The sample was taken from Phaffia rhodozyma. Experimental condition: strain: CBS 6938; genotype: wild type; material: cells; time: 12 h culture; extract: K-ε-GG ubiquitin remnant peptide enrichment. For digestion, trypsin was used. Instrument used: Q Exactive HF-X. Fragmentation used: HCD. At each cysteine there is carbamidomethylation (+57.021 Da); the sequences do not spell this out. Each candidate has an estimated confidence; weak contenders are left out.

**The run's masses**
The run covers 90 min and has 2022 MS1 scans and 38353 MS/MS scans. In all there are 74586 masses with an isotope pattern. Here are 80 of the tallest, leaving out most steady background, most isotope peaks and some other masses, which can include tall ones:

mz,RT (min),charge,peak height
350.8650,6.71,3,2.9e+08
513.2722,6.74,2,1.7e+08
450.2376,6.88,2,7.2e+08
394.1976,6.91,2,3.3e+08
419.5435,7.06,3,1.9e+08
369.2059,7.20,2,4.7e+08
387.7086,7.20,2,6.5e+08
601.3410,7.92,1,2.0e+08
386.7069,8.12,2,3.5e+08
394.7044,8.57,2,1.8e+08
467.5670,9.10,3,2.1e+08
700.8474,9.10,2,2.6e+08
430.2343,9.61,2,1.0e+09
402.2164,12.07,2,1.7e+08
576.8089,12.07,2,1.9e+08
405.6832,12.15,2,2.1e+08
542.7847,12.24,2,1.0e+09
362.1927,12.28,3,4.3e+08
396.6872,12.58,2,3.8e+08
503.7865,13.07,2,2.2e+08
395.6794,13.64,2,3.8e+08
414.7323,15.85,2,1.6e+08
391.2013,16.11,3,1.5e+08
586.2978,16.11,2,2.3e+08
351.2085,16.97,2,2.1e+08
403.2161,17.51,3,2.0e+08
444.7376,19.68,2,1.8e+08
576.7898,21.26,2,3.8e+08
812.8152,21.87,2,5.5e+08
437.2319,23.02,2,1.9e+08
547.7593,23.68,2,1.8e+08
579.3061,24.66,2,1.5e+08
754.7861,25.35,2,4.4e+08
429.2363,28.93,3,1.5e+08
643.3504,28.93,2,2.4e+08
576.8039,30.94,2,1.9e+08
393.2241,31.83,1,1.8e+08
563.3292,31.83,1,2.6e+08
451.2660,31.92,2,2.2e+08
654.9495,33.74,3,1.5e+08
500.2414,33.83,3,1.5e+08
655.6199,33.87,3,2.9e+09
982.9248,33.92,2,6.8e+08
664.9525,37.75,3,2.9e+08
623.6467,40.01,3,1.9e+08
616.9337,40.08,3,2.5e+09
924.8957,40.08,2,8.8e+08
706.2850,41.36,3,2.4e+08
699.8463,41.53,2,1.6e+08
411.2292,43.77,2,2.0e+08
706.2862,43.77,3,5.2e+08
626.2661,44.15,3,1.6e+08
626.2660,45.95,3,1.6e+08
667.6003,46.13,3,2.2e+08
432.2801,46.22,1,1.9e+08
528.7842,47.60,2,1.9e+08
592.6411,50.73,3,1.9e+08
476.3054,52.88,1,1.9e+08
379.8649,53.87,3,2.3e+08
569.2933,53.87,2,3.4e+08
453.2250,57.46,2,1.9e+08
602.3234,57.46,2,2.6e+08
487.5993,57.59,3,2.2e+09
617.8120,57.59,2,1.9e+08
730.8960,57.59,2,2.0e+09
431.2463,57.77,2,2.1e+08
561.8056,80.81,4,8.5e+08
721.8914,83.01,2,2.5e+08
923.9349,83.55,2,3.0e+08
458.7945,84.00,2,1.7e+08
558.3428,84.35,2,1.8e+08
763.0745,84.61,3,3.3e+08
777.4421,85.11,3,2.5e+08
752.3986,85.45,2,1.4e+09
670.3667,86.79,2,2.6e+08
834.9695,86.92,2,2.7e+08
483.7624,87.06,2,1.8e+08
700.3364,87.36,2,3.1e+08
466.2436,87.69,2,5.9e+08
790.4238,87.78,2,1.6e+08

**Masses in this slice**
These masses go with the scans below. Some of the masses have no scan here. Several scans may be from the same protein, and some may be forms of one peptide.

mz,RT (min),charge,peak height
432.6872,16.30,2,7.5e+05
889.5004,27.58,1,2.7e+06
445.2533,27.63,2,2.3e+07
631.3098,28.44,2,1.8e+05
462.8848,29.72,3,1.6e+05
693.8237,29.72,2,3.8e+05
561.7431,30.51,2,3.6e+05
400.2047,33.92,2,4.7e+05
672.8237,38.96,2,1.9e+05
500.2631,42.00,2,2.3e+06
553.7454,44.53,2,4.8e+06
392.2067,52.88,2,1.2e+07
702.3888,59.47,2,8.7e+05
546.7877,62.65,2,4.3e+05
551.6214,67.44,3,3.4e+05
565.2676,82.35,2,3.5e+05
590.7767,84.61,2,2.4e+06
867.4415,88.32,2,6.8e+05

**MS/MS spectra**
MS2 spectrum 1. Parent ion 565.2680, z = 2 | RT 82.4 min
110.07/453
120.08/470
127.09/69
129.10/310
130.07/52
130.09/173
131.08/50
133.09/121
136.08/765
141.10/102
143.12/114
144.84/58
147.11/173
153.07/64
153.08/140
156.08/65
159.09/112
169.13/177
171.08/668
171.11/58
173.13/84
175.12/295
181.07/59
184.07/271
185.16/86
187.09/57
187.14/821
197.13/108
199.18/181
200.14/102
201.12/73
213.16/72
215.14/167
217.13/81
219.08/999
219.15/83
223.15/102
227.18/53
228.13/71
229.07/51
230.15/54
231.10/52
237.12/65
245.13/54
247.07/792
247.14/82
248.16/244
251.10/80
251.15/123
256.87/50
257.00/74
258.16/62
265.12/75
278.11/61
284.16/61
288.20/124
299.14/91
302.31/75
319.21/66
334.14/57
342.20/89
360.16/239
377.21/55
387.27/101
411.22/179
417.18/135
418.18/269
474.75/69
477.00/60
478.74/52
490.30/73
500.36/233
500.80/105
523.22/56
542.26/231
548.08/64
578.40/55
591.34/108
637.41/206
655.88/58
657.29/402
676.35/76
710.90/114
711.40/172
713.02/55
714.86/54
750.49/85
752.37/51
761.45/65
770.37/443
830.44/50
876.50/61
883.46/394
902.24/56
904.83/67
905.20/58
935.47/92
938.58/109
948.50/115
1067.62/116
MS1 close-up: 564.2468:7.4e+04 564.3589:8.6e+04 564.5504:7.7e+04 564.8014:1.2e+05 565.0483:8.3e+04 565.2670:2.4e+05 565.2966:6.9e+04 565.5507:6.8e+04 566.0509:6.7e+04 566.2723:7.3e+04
Leading candidate: DMLIDMYTK [very high]
Labelled peaks: a2 (219.08), b2 (247.07), immonium Y (136.08), y6 (770.37), y5 (657.29), y7 (883.46), y1-18 (129.10), y2 (248.16), b3 (360.16), y4 (542.26), y3 (411.22), y1-17 (130.09), y1 (147.11), LID internal (342.20), IDMY internal (523.22), y2-18 (230.15), y6-18 (752.37), b2-18 (229.07)

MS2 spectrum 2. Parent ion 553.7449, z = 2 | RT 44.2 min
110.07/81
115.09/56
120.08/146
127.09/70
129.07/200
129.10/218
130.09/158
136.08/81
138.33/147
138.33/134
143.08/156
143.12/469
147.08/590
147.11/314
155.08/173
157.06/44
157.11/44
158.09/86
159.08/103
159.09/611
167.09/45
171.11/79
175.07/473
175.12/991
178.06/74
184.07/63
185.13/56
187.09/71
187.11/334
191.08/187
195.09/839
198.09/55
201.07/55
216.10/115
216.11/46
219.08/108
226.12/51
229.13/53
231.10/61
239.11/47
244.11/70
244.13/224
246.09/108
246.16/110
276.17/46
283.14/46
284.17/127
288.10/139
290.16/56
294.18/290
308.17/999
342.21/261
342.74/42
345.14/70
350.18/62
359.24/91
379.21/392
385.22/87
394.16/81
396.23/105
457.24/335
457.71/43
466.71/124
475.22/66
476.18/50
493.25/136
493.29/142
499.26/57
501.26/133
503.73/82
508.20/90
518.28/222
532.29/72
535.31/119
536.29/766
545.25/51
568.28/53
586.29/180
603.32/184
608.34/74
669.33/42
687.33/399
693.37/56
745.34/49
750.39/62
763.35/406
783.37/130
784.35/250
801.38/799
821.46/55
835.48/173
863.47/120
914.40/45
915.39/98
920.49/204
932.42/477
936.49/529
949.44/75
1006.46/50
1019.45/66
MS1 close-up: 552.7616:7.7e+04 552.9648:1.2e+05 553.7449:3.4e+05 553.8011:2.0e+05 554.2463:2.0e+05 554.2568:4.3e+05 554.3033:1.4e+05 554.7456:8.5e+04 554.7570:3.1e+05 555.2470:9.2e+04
Leading candidate: SSMNTEYFK [very high]
Labelled peaks: y6 (801.38), a2 (147.08), y7 (932.42), b2 (175.07), y5 (687.33), y3 (457.24), y1 (147.11), y2 (294.18), y6-17 (784.35), y1-18 (129.10), y4 (586.29), y1-17 (130.09), immonium F (120.08), b3-18 (288.10), y6-18 (783.37), y7^2 (466.71), y7-17 (915.39), NTEY internal (508.20), immonium Y (136.08), TEY internal (394.16), NTE internal (345.14), y8 (1019.45), y4-18 (568.28), MNTE internal (476.18), y2-18 (276.17), y7-18 (914.40), b2-18 (157.06), y7-18^2 (457.71), y5-18 (669.33)

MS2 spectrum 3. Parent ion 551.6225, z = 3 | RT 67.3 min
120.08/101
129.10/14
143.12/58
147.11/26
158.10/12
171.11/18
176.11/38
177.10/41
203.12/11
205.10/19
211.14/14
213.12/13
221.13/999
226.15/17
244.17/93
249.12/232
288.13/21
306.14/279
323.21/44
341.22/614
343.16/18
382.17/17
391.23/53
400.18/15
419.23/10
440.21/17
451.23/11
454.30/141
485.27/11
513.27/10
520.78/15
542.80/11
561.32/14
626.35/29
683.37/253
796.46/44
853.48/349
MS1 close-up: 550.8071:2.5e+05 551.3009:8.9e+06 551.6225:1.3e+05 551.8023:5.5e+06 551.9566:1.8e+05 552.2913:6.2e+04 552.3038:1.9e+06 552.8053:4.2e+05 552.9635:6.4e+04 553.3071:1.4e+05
Leading candidate: IDHVGELNDVVDVTK [low]
Labelled peaks: y1 (147.11), y5 (561.32), y1-18 (129.10)
Probably co-isolated: TFGIGGDLPPK (2+, m/z 551.30): y2 (244.17), b2 (249.12), b3 (306.14), y3 (341.22), b4 (419.23), y4 (454.30), y6 (626.35), y7 (683.37), y8 (796.46), y9 (853.48)

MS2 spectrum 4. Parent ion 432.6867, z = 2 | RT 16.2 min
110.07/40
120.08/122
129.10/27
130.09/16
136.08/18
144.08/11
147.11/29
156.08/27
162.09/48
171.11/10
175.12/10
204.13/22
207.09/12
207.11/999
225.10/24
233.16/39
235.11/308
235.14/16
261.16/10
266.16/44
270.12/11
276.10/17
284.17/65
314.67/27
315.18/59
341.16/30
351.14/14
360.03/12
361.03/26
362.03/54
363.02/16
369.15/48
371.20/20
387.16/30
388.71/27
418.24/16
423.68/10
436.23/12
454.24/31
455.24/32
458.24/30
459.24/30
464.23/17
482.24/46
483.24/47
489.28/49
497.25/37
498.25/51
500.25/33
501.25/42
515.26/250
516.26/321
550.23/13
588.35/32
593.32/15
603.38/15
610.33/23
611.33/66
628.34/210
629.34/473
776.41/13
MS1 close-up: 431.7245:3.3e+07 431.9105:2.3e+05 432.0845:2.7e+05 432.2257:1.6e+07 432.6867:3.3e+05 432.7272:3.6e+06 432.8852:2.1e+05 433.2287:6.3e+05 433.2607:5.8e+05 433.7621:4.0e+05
Leading candidate: QWCADGK [low]
Labelled peaks: y1 (147.11), y1-18 (129.10), y2 (204.13), y1-17 (130.09), y5 (550.23), p-18^2 (423.68)
Probably co-isolated: SFLGSSHK (2+, m/z 431.72): b2 (235.11), y2 (284.17), y3 (371.20), y4 (458.24), y5 (515.26), y6 (628.34)

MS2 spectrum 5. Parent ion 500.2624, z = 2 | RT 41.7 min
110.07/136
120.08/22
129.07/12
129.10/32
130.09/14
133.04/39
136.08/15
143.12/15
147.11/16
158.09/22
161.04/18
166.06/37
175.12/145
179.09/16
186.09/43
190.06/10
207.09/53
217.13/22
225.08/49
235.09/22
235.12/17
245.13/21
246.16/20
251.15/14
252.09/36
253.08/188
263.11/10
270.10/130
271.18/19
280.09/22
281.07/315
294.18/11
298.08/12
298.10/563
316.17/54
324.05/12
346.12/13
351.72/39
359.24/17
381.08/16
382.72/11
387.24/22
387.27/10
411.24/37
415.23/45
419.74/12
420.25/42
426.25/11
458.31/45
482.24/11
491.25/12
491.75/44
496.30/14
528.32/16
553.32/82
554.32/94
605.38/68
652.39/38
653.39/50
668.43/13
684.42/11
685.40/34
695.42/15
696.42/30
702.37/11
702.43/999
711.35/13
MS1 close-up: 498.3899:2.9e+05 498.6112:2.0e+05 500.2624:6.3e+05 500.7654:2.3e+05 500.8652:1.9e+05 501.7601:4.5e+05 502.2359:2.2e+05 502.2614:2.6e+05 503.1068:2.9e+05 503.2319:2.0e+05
Leading candidate: CHPFAVLR [very high]
Labelled peaks: y6 (702.43), b2 (298.10), y1 (175.12), immonium H (110.07), a2 (270.10), y5 (605.38), PFA internal (316.17), PFAV internal (415.23), y4 (458.31), p-17^2 (491.75), y7^2 (420.25), y6^2 (351.72), a1 (133.04), y6-17 (685.40), immonium F (120.08), b2-18 (280.09), PF-28 internal (217.13), y1-17 (158.09), PF internal (245.13), y2-17 (271.18), HP internal (235.12), PFAVL internal (528.32), y3 (387.27)

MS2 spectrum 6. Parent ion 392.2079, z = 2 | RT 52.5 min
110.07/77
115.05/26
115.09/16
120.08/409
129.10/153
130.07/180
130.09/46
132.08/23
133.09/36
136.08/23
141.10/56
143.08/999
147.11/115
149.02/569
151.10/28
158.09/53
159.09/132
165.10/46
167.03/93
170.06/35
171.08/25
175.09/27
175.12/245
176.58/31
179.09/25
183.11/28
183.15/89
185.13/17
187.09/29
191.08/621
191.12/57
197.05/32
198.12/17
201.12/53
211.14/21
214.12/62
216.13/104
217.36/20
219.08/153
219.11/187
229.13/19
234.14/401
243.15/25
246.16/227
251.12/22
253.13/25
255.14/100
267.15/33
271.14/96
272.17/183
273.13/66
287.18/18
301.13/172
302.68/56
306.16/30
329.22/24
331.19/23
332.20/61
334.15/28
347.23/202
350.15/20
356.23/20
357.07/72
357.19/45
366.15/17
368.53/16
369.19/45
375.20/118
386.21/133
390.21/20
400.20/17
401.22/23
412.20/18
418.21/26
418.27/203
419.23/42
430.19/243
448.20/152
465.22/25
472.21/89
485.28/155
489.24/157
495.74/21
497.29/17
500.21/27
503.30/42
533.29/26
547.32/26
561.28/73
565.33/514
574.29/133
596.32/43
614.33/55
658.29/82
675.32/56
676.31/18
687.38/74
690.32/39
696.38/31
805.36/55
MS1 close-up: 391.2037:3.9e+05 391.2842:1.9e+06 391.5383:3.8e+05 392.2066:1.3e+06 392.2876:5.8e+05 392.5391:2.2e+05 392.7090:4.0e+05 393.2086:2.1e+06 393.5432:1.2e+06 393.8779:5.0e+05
Leading candidate: SMFALSK [very high]
Labelled peaks: a2 (191.08), y5 (565.33), immonium F (120.08), y2 (234.14), y4 (418.27), y3 (347.23), y1-18 (129.10), b2 (219.08), y1 (147.11), y2-18 (216.13), FAL internal (332.20), y4-17^2 (201.12), y1-17 (130.09), FALS internal (419.23), y6 (696.38), y5-18 (547.32), y3-18 (329.22), MFA internal (350.15), b3 (366.15)

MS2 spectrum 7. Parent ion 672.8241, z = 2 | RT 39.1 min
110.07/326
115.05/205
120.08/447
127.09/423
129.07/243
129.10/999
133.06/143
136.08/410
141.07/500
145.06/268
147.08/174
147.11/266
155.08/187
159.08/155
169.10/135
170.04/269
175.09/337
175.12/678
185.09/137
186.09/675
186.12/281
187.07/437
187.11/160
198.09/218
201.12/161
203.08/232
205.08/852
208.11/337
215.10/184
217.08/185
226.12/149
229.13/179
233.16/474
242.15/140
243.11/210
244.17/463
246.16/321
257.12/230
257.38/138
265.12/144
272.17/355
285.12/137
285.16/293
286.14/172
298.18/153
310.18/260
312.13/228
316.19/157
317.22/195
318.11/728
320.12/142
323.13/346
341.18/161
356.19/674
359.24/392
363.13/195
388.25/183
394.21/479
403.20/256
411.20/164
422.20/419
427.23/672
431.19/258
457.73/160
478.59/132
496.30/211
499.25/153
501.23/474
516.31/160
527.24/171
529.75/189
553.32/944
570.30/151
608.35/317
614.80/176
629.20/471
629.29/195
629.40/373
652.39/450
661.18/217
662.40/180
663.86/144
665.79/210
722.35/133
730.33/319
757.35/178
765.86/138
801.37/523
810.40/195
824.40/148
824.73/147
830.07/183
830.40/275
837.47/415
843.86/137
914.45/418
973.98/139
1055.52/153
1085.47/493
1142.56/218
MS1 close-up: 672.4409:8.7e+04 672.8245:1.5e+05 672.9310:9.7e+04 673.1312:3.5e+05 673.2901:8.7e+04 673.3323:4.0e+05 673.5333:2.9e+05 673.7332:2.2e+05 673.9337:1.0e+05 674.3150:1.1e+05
Leading candidate: AMDILACHQASK [high]
Labelled peaks: y1-18 (129.10), b3 (318.11), y7 (801.37), y8 (914.45), a2 (175.09), immonium H (110.07), y6 (730.33), y1 (147.11), b4 (431.19), a4 (403.20), b2 (203.08), y10 (1142.56), y8^2 (457.73), y5 (570.30)

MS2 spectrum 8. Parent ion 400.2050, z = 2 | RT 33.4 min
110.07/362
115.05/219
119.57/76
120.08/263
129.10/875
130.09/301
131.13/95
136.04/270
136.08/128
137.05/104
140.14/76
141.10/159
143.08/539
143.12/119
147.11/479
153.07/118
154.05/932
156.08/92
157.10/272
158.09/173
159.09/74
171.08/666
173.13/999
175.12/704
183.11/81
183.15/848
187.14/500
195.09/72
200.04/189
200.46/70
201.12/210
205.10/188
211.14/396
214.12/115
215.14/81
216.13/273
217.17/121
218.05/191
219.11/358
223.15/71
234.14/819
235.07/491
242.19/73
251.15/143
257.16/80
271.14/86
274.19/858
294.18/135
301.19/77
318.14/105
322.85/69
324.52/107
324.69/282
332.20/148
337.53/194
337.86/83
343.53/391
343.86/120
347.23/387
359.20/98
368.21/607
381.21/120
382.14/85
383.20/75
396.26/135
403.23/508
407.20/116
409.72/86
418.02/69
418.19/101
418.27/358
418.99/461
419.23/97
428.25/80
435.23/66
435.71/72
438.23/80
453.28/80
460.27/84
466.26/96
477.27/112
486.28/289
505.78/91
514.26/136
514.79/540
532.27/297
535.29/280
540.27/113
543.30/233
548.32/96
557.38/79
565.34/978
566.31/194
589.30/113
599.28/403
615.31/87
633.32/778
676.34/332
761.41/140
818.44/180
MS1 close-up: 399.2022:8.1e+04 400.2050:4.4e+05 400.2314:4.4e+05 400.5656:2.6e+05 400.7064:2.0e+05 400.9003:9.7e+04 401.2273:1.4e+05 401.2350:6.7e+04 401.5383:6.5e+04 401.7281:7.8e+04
Against scan 6, the neutral mass is about 15.99 Da heavier. The peaks in common include that scan's y1, y2, y3, y4 and y5. Shifted by that mass: that scan's b2 to 235.07, b3 to 382.14.
Leading candidate: SM[Oxidation]FALSK [very high]
Labelled peaks: y5 (565.34), y1-18 (129.10), y2 (234.14), b2-64 (171.08), p-64^2 (368.21), b2 (235.07), y1 (147.11), y3 (347.23), y4 (418.27), y1-17 (130.09), y2-18 (216.13), immonium F (120.08), y4-17^2 (201.12), b3-64 (318.14), b3 (382.14)

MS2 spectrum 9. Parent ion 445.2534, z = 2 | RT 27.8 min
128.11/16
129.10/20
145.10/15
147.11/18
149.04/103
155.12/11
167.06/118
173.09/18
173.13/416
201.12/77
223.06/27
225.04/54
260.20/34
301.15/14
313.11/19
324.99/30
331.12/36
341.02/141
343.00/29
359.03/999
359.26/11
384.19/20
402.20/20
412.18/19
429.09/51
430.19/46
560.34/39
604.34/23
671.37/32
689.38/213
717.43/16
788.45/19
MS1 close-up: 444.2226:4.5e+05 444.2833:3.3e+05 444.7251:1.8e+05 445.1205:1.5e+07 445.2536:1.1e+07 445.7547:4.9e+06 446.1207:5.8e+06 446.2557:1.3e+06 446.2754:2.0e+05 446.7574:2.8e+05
Leading candidate: TVESNVLK [very high]
Labelled peaks: a2 (173.13), y6 (689.38), b2 (201.12), VESN internal (430.19), y5 (560.34), ESN internal (331.12), y2 (260.20), y6-18 (671.37), y1-18 (129.10), ESN-18 internal (313.11), y7 (788.45), y1 (147.11), SNV internal (301.15), y3 (359.26)

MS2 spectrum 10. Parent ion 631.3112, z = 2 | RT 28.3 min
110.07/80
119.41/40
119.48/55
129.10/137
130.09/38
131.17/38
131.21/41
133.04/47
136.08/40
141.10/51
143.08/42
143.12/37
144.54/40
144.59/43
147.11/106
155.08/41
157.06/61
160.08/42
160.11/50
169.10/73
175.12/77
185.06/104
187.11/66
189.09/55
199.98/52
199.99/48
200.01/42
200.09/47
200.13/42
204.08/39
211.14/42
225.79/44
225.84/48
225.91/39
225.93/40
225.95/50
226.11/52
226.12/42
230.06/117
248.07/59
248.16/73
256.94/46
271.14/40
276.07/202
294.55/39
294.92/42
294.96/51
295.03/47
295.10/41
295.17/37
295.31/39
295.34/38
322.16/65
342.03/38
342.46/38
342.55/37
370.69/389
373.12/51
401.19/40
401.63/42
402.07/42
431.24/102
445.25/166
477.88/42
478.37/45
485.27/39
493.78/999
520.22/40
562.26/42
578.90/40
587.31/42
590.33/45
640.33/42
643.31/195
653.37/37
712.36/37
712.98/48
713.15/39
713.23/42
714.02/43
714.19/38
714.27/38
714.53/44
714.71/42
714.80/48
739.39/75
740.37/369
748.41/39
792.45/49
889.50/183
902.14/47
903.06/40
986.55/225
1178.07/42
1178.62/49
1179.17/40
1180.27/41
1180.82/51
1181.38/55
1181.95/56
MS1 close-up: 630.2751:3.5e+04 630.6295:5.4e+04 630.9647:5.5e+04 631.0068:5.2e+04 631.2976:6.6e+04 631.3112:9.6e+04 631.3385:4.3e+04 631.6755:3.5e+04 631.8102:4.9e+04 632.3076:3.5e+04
Leading candidate: CDPPSTSVAVTK [low]
Labelled peaks: y10^2 (493.78), y10 (986.55), b2 (276.07), y9 (889.50), y9^2 (445.25), y1-18 (129.10), y1 (147.11), y2 (248.16), a2 (248.07), b3 (373.12), y8 (792.45), a1 (133.04), y1-17 (130.09)

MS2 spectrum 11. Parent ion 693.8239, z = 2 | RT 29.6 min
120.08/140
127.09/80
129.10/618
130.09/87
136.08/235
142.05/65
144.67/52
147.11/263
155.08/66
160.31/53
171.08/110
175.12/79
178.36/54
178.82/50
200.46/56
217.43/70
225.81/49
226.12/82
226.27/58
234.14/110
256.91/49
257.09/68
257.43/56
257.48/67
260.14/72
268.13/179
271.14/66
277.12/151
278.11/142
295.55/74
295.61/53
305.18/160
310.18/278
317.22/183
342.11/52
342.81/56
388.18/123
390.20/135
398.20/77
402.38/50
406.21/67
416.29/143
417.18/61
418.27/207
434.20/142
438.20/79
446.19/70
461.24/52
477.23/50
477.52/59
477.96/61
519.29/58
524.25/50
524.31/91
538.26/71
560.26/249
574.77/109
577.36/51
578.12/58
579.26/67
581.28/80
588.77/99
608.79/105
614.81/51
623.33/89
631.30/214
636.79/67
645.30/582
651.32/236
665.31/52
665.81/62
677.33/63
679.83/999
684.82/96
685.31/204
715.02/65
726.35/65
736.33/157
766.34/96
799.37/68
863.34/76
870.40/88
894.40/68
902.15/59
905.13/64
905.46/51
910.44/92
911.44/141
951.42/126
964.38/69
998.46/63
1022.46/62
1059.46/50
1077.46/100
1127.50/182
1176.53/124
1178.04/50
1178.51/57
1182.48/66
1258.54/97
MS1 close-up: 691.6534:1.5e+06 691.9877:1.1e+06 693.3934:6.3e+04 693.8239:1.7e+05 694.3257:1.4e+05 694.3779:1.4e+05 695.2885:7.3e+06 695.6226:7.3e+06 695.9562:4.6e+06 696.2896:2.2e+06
Leading candidate: KMEQACDTLYK [very high]
Labelled peaks: y1-18 (129.10), y2 (310.18), y1 (147.11), immonium Y (136.08), p-17^2 (685.31), y9 (1127.50), b9 (1077.46), y10 (1258.54), p-18^2 (684.82), y4 (524.31), y7 (870.40), y1-17 (130.09), b7 (863.34), b2 (260.14), b8 (964.38), y6 (799.37), y8 (998.46), b9-18 (1059.46)

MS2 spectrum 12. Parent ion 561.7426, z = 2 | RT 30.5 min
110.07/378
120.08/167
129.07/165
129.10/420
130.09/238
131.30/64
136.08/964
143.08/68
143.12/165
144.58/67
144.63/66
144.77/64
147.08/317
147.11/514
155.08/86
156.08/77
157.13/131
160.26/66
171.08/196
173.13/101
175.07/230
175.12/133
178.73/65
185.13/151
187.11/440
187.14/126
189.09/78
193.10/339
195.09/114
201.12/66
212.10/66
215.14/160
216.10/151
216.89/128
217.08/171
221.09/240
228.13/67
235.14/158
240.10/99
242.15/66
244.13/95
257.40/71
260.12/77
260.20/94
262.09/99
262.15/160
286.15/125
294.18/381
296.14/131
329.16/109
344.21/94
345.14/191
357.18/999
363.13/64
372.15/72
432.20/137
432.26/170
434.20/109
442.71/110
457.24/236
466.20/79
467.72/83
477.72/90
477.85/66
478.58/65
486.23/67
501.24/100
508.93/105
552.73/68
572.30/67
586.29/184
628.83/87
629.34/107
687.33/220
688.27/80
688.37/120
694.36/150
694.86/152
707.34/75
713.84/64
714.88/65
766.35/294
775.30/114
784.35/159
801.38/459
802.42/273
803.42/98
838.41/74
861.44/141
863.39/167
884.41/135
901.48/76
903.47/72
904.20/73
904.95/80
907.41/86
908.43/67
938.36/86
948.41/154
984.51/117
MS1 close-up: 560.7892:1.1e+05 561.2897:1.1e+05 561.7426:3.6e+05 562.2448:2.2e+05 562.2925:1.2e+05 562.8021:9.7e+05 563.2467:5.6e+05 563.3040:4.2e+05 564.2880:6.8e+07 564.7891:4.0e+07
Relative to scan 2, this peptide measures about 16.00 Da heavier. Shared peaks include scan 2's b2, y1, y2, y3, y4, y5 and y6. Shifted by that mass: scan 2's y7 to 948.41.
Leading candidate: SSM[Oxidation]NTEYFK [very high]
Labelled peaks: immonium Y (136.08), y1 (147.11), y6 (801.38), y1-18 (129.10), y2 (294.18), a2 (147.08), y1-17 (130.09), y3 (457.24), b2 (175.07), y5 (687.33), y4 (586.29), immonium F (120.08), y6-17 (784.35), y7 (948.41), y7-64 (884.41), y7-17^2 (466.20), b4-64 (372.15), p-18^2 (552.73), M[Oxidation]NT internal (363.13)

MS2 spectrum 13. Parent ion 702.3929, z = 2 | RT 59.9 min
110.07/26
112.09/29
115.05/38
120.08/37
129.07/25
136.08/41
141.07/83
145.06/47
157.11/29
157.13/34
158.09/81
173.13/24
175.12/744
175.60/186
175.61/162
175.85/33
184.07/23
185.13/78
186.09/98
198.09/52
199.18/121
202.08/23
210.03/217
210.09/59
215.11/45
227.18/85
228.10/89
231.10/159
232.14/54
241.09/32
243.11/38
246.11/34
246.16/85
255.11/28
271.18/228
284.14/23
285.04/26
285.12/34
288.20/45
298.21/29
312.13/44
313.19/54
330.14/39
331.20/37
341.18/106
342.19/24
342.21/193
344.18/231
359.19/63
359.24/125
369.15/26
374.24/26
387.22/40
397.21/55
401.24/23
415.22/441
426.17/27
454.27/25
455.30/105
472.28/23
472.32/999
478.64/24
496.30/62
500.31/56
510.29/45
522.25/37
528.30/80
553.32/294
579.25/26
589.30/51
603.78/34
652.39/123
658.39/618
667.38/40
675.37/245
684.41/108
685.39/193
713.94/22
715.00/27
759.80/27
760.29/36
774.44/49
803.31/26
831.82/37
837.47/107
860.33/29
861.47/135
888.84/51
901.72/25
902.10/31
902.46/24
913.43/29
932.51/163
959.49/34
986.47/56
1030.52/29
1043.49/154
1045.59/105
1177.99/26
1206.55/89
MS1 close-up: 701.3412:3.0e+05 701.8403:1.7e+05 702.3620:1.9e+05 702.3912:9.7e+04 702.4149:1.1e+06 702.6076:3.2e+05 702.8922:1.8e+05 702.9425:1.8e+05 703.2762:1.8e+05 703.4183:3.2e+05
Leading candidate: ASSIIASVPSTSVGK [high]
Labelled peaks: y7 (675.37), y10 (932.51), y9 (861.47), b4-18 (341.18), y11 (1045.59), b3-18 (228.10), b2-18 (141.07), b4 (359.19), y8 (774.44), a4 (331.20), b3 (246.11), b5-18 (454.27)

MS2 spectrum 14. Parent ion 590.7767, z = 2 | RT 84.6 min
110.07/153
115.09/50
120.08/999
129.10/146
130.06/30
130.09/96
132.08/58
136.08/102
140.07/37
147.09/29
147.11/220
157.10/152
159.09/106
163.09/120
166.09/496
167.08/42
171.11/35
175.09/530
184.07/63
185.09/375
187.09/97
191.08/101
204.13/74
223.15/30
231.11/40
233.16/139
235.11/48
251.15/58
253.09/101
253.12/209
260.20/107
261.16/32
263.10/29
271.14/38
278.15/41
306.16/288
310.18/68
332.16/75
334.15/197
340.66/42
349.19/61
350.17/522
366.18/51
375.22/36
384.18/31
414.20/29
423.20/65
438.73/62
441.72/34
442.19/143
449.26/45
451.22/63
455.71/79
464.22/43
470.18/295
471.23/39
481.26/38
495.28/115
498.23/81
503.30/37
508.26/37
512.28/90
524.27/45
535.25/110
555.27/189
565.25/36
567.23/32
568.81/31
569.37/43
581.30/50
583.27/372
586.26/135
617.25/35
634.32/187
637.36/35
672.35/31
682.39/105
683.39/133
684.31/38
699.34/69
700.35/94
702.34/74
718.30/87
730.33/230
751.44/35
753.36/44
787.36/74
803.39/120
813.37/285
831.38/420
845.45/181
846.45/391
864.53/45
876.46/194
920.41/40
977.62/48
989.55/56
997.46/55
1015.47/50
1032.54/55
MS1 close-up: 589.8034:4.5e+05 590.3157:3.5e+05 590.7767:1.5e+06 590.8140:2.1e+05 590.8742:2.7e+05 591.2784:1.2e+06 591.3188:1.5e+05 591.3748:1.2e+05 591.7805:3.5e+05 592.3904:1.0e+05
Leading candidate: GGSMHIFTPSF [very high]
Labelled peaks: immonium F (120.08), y3 (350.17), y1 (166.09), b8 (831.38), b6 (583.27), b5 (470.18), b8-18 (813.37), b7 (730.33), y2 (253.12), a6 (555.27), immonium H (110.07), a5 (442.19), a8 (803.39), b9-18^2 (455.71), y3-18 (332.16), a7 (702.34), y4 (451.22), b3-18 (184.07), b10-18 (997.46), b10 (1015.47), y2-18 (235.11), b6-18 (565.25)

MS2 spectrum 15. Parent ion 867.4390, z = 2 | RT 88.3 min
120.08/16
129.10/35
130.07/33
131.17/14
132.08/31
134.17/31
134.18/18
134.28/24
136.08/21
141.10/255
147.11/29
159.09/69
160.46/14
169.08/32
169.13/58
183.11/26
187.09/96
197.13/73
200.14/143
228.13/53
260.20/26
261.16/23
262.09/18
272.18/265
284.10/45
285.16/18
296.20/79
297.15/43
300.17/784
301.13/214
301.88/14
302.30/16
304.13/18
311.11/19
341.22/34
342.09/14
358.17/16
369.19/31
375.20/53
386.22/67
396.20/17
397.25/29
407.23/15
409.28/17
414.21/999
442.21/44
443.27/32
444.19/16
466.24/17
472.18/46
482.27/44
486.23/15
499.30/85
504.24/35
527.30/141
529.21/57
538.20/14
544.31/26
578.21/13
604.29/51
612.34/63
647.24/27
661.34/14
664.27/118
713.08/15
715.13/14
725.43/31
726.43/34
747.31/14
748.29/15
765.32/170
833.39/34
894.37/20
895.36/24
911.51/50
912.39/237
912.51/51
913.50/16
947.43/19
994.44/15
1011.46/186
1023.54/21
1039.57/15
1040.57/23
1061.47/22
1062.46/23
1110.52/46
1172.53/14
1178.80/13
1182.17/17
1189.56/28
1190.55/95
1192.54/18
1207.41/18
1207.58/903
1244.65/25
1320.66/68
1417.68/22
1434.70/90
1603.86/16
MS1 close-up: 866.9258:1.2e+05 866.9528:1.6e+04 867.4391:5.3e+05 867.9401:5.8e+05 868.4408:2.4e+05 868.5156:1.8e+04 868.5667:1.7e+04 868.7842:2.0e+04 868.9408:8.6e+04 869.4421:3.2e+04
Leading candidate: LWNLPVVFTCENNK [very high]
Labelled peaks: b3 (414.21), y10 (1207.58), b2 (300.17), a2 (272.18), y7 (912.39), WN internal (301.13), y8 (1011.46), y6 (765.32), NL-28 internal (200.14), b4 (527.30), y5 (664.27), y10-17 (1190.55), y12 (1434.70), a4 (499.30), PVV internal (296.20), PV internal (197.13), immonium W (159.09), y11 (1320.66), a3 (386.22), PV-28 internal (169.13), NL internal (228.13), y3 (375.20), y10^2 (604.29), y9 (1110.52), y4 (504.24), y1-18 (129.10), PVVF internal (443.27), y1 (147.11), y10-18 (1189.56), y5-17 (647.24), PVVFT internal (544.31), y7-17 (895.36), y2 (261.16), y12-17 (1417.68), y7-18 (894.37), TC internal (262.09), b3-18 (396.20), LPVV internal (409.28), immonium F (120.08), y3-17 (358.17), y4-18 (486.23), y6-17 (748.29), FTCE internal (538.20), y6-18 (747.31)

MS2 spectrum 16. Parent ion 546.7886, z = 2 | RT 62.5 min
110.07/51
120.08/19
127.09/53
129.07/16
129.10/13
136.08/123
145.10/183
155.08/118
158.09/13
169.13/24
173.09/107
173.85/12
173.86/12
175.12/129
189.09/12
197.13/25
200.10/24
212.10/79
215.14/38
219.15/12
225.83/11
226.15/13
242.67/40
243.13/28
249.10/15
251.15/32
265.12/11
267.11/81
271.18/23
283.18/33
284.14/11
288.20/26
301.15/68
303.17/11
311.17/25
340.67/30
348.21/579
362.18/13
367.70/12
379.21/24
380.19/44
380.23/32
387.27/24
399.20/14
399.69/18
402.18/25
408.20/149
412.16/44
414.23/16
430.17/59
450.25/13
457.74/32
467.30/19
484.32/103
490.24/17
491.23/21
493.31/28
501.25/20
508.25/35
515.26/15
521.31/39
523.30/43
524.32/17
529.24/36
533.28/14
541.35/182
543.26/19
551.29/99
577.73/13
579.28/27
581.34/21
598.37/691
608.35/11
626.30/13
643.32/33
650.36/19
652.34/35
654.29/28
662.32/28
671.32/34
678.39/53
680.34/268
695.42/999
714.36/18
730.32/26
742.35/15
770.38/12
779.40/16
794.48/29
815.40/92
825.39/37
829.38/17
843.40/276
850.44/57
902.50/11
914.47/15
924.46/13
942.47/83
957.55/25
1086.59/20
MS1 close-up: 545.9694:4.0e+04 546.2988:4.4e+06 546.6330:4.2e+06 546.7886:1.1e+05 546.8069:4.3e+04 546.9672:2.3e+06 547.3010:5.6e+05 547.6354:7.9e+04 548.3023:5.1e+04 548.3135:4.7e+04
Leading candidate: LEAENFTLR [high]
Labelled peaks: y1 (175.12), y7 (850.44), a2 (215.14), b2 (243.13), y2 (288.20), y2-17 (271.18), immonium F (120.08), y5 (650.36), y8^2 (490.24), y6 (779.40), y1-17 (158.09)

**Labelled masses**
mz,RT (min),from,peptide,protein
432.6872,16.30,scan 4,QWCADGK (only a guess),"Pyruvate dehydrogenase E1 component subunit alpha (A0A0F7SLV6), if the peptide is right"
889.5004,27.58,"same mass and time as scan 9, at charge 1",TVESNVLK,ATP synthase subunit 4 (A0A0F7SI46)
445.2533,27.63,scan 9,TVESNVLK,ATP synthase subunit 4 (A0A0F7SI46)
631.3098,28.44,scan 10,CDPPSTSVAVTK (uncertain),"Pyruvate dehydrogenase E1 component subunit alpha (A0A0F7SLV6), if the peptide is right"
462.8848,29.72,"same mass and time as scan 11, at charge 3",KMEQACDTLYK,Pyruvate dehydrogenase E1 component subunit alpha (A0A0F7SLV6)
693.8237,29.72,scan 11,KMEQACDTLYK,Pyruvate dehydrogenase E1 component subunit alpha (A0A0F7SLV6)
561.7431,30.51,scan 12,SSM[Oxidation]NTEYFK,Pyruvate dehydrogenase E1 component subunit alpha (A0A0F7SLV6)
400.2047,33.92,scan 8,SM[Oxidation]FALSK,ATP synthase subunit 4 (A0A0F7SI46)
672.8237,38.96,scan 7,AMDILACHQASK,Pyruvate dehydrogenase E1 component subunit alpha (A0A0F7SLV6)
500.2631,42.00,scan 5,CHPFAVLR,Pyruvate dehydrogenase E1 component subunit alpha (A0A0F7SLV6)
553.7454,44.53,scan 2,SSMNTEYFK,Pyruvate dehydrogenase E1 component subunit alpha (A0A0F7SLV6)
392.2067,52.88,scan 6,SMFALSK,ATP synthase subunit 4 (A0A0F7SI46)
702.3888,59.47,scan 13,ASSIIASVPSTSVGK,ATP synthase subunit 4 (A0A0F7SI46)
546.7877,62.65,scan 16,LEAENFTLR,ATP synthase subunit 4 (A0A0F7SI46)
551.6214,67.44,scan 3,IDHVGELNDVVDVTK (uncertain),"ATP synthase subunit 4 (A0A0F7SI46), if the peptide is right"
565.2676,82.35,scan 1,DMLIDMYTK,Pyruvate dehydrogenase E1 component subunit alpha (A0A0F7SLV6)
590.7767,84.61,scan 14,GGSMHIFTPSF,Pyruvate dehydrogenase E1 component subunit alpha (A0A0F7SLV6)
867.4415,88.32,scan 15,LWNLPVVFTCENNK,Pyruvate dehydrogenase E1 component subunit alpha (A0A0F7SLV6)

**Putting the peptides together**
- Scans 1, 2, 5, 7, 11, 12, 14 and 15: 7 peptides of Pyruvate dehydrogenase E1 component subunit alpha (A0A0F7SLV6, Phaffia rhodozyma). These scans cover residues 73-81, 87-97, 134-141, 164-174, 227-240, 250-258 and 270-281 of its 404 residues. Scans 4 and 10 may belong here too.
- Scans 6, 8, 9, 13 and 16: 4 peptides of ATP synthase subunit 4 (A0A0F7SI46, Phaffia rhodozyma). These scans cover residues 40-54, 146-152, 157-165 and 199-206 of its 234 residues. Scan 3 may belong here too.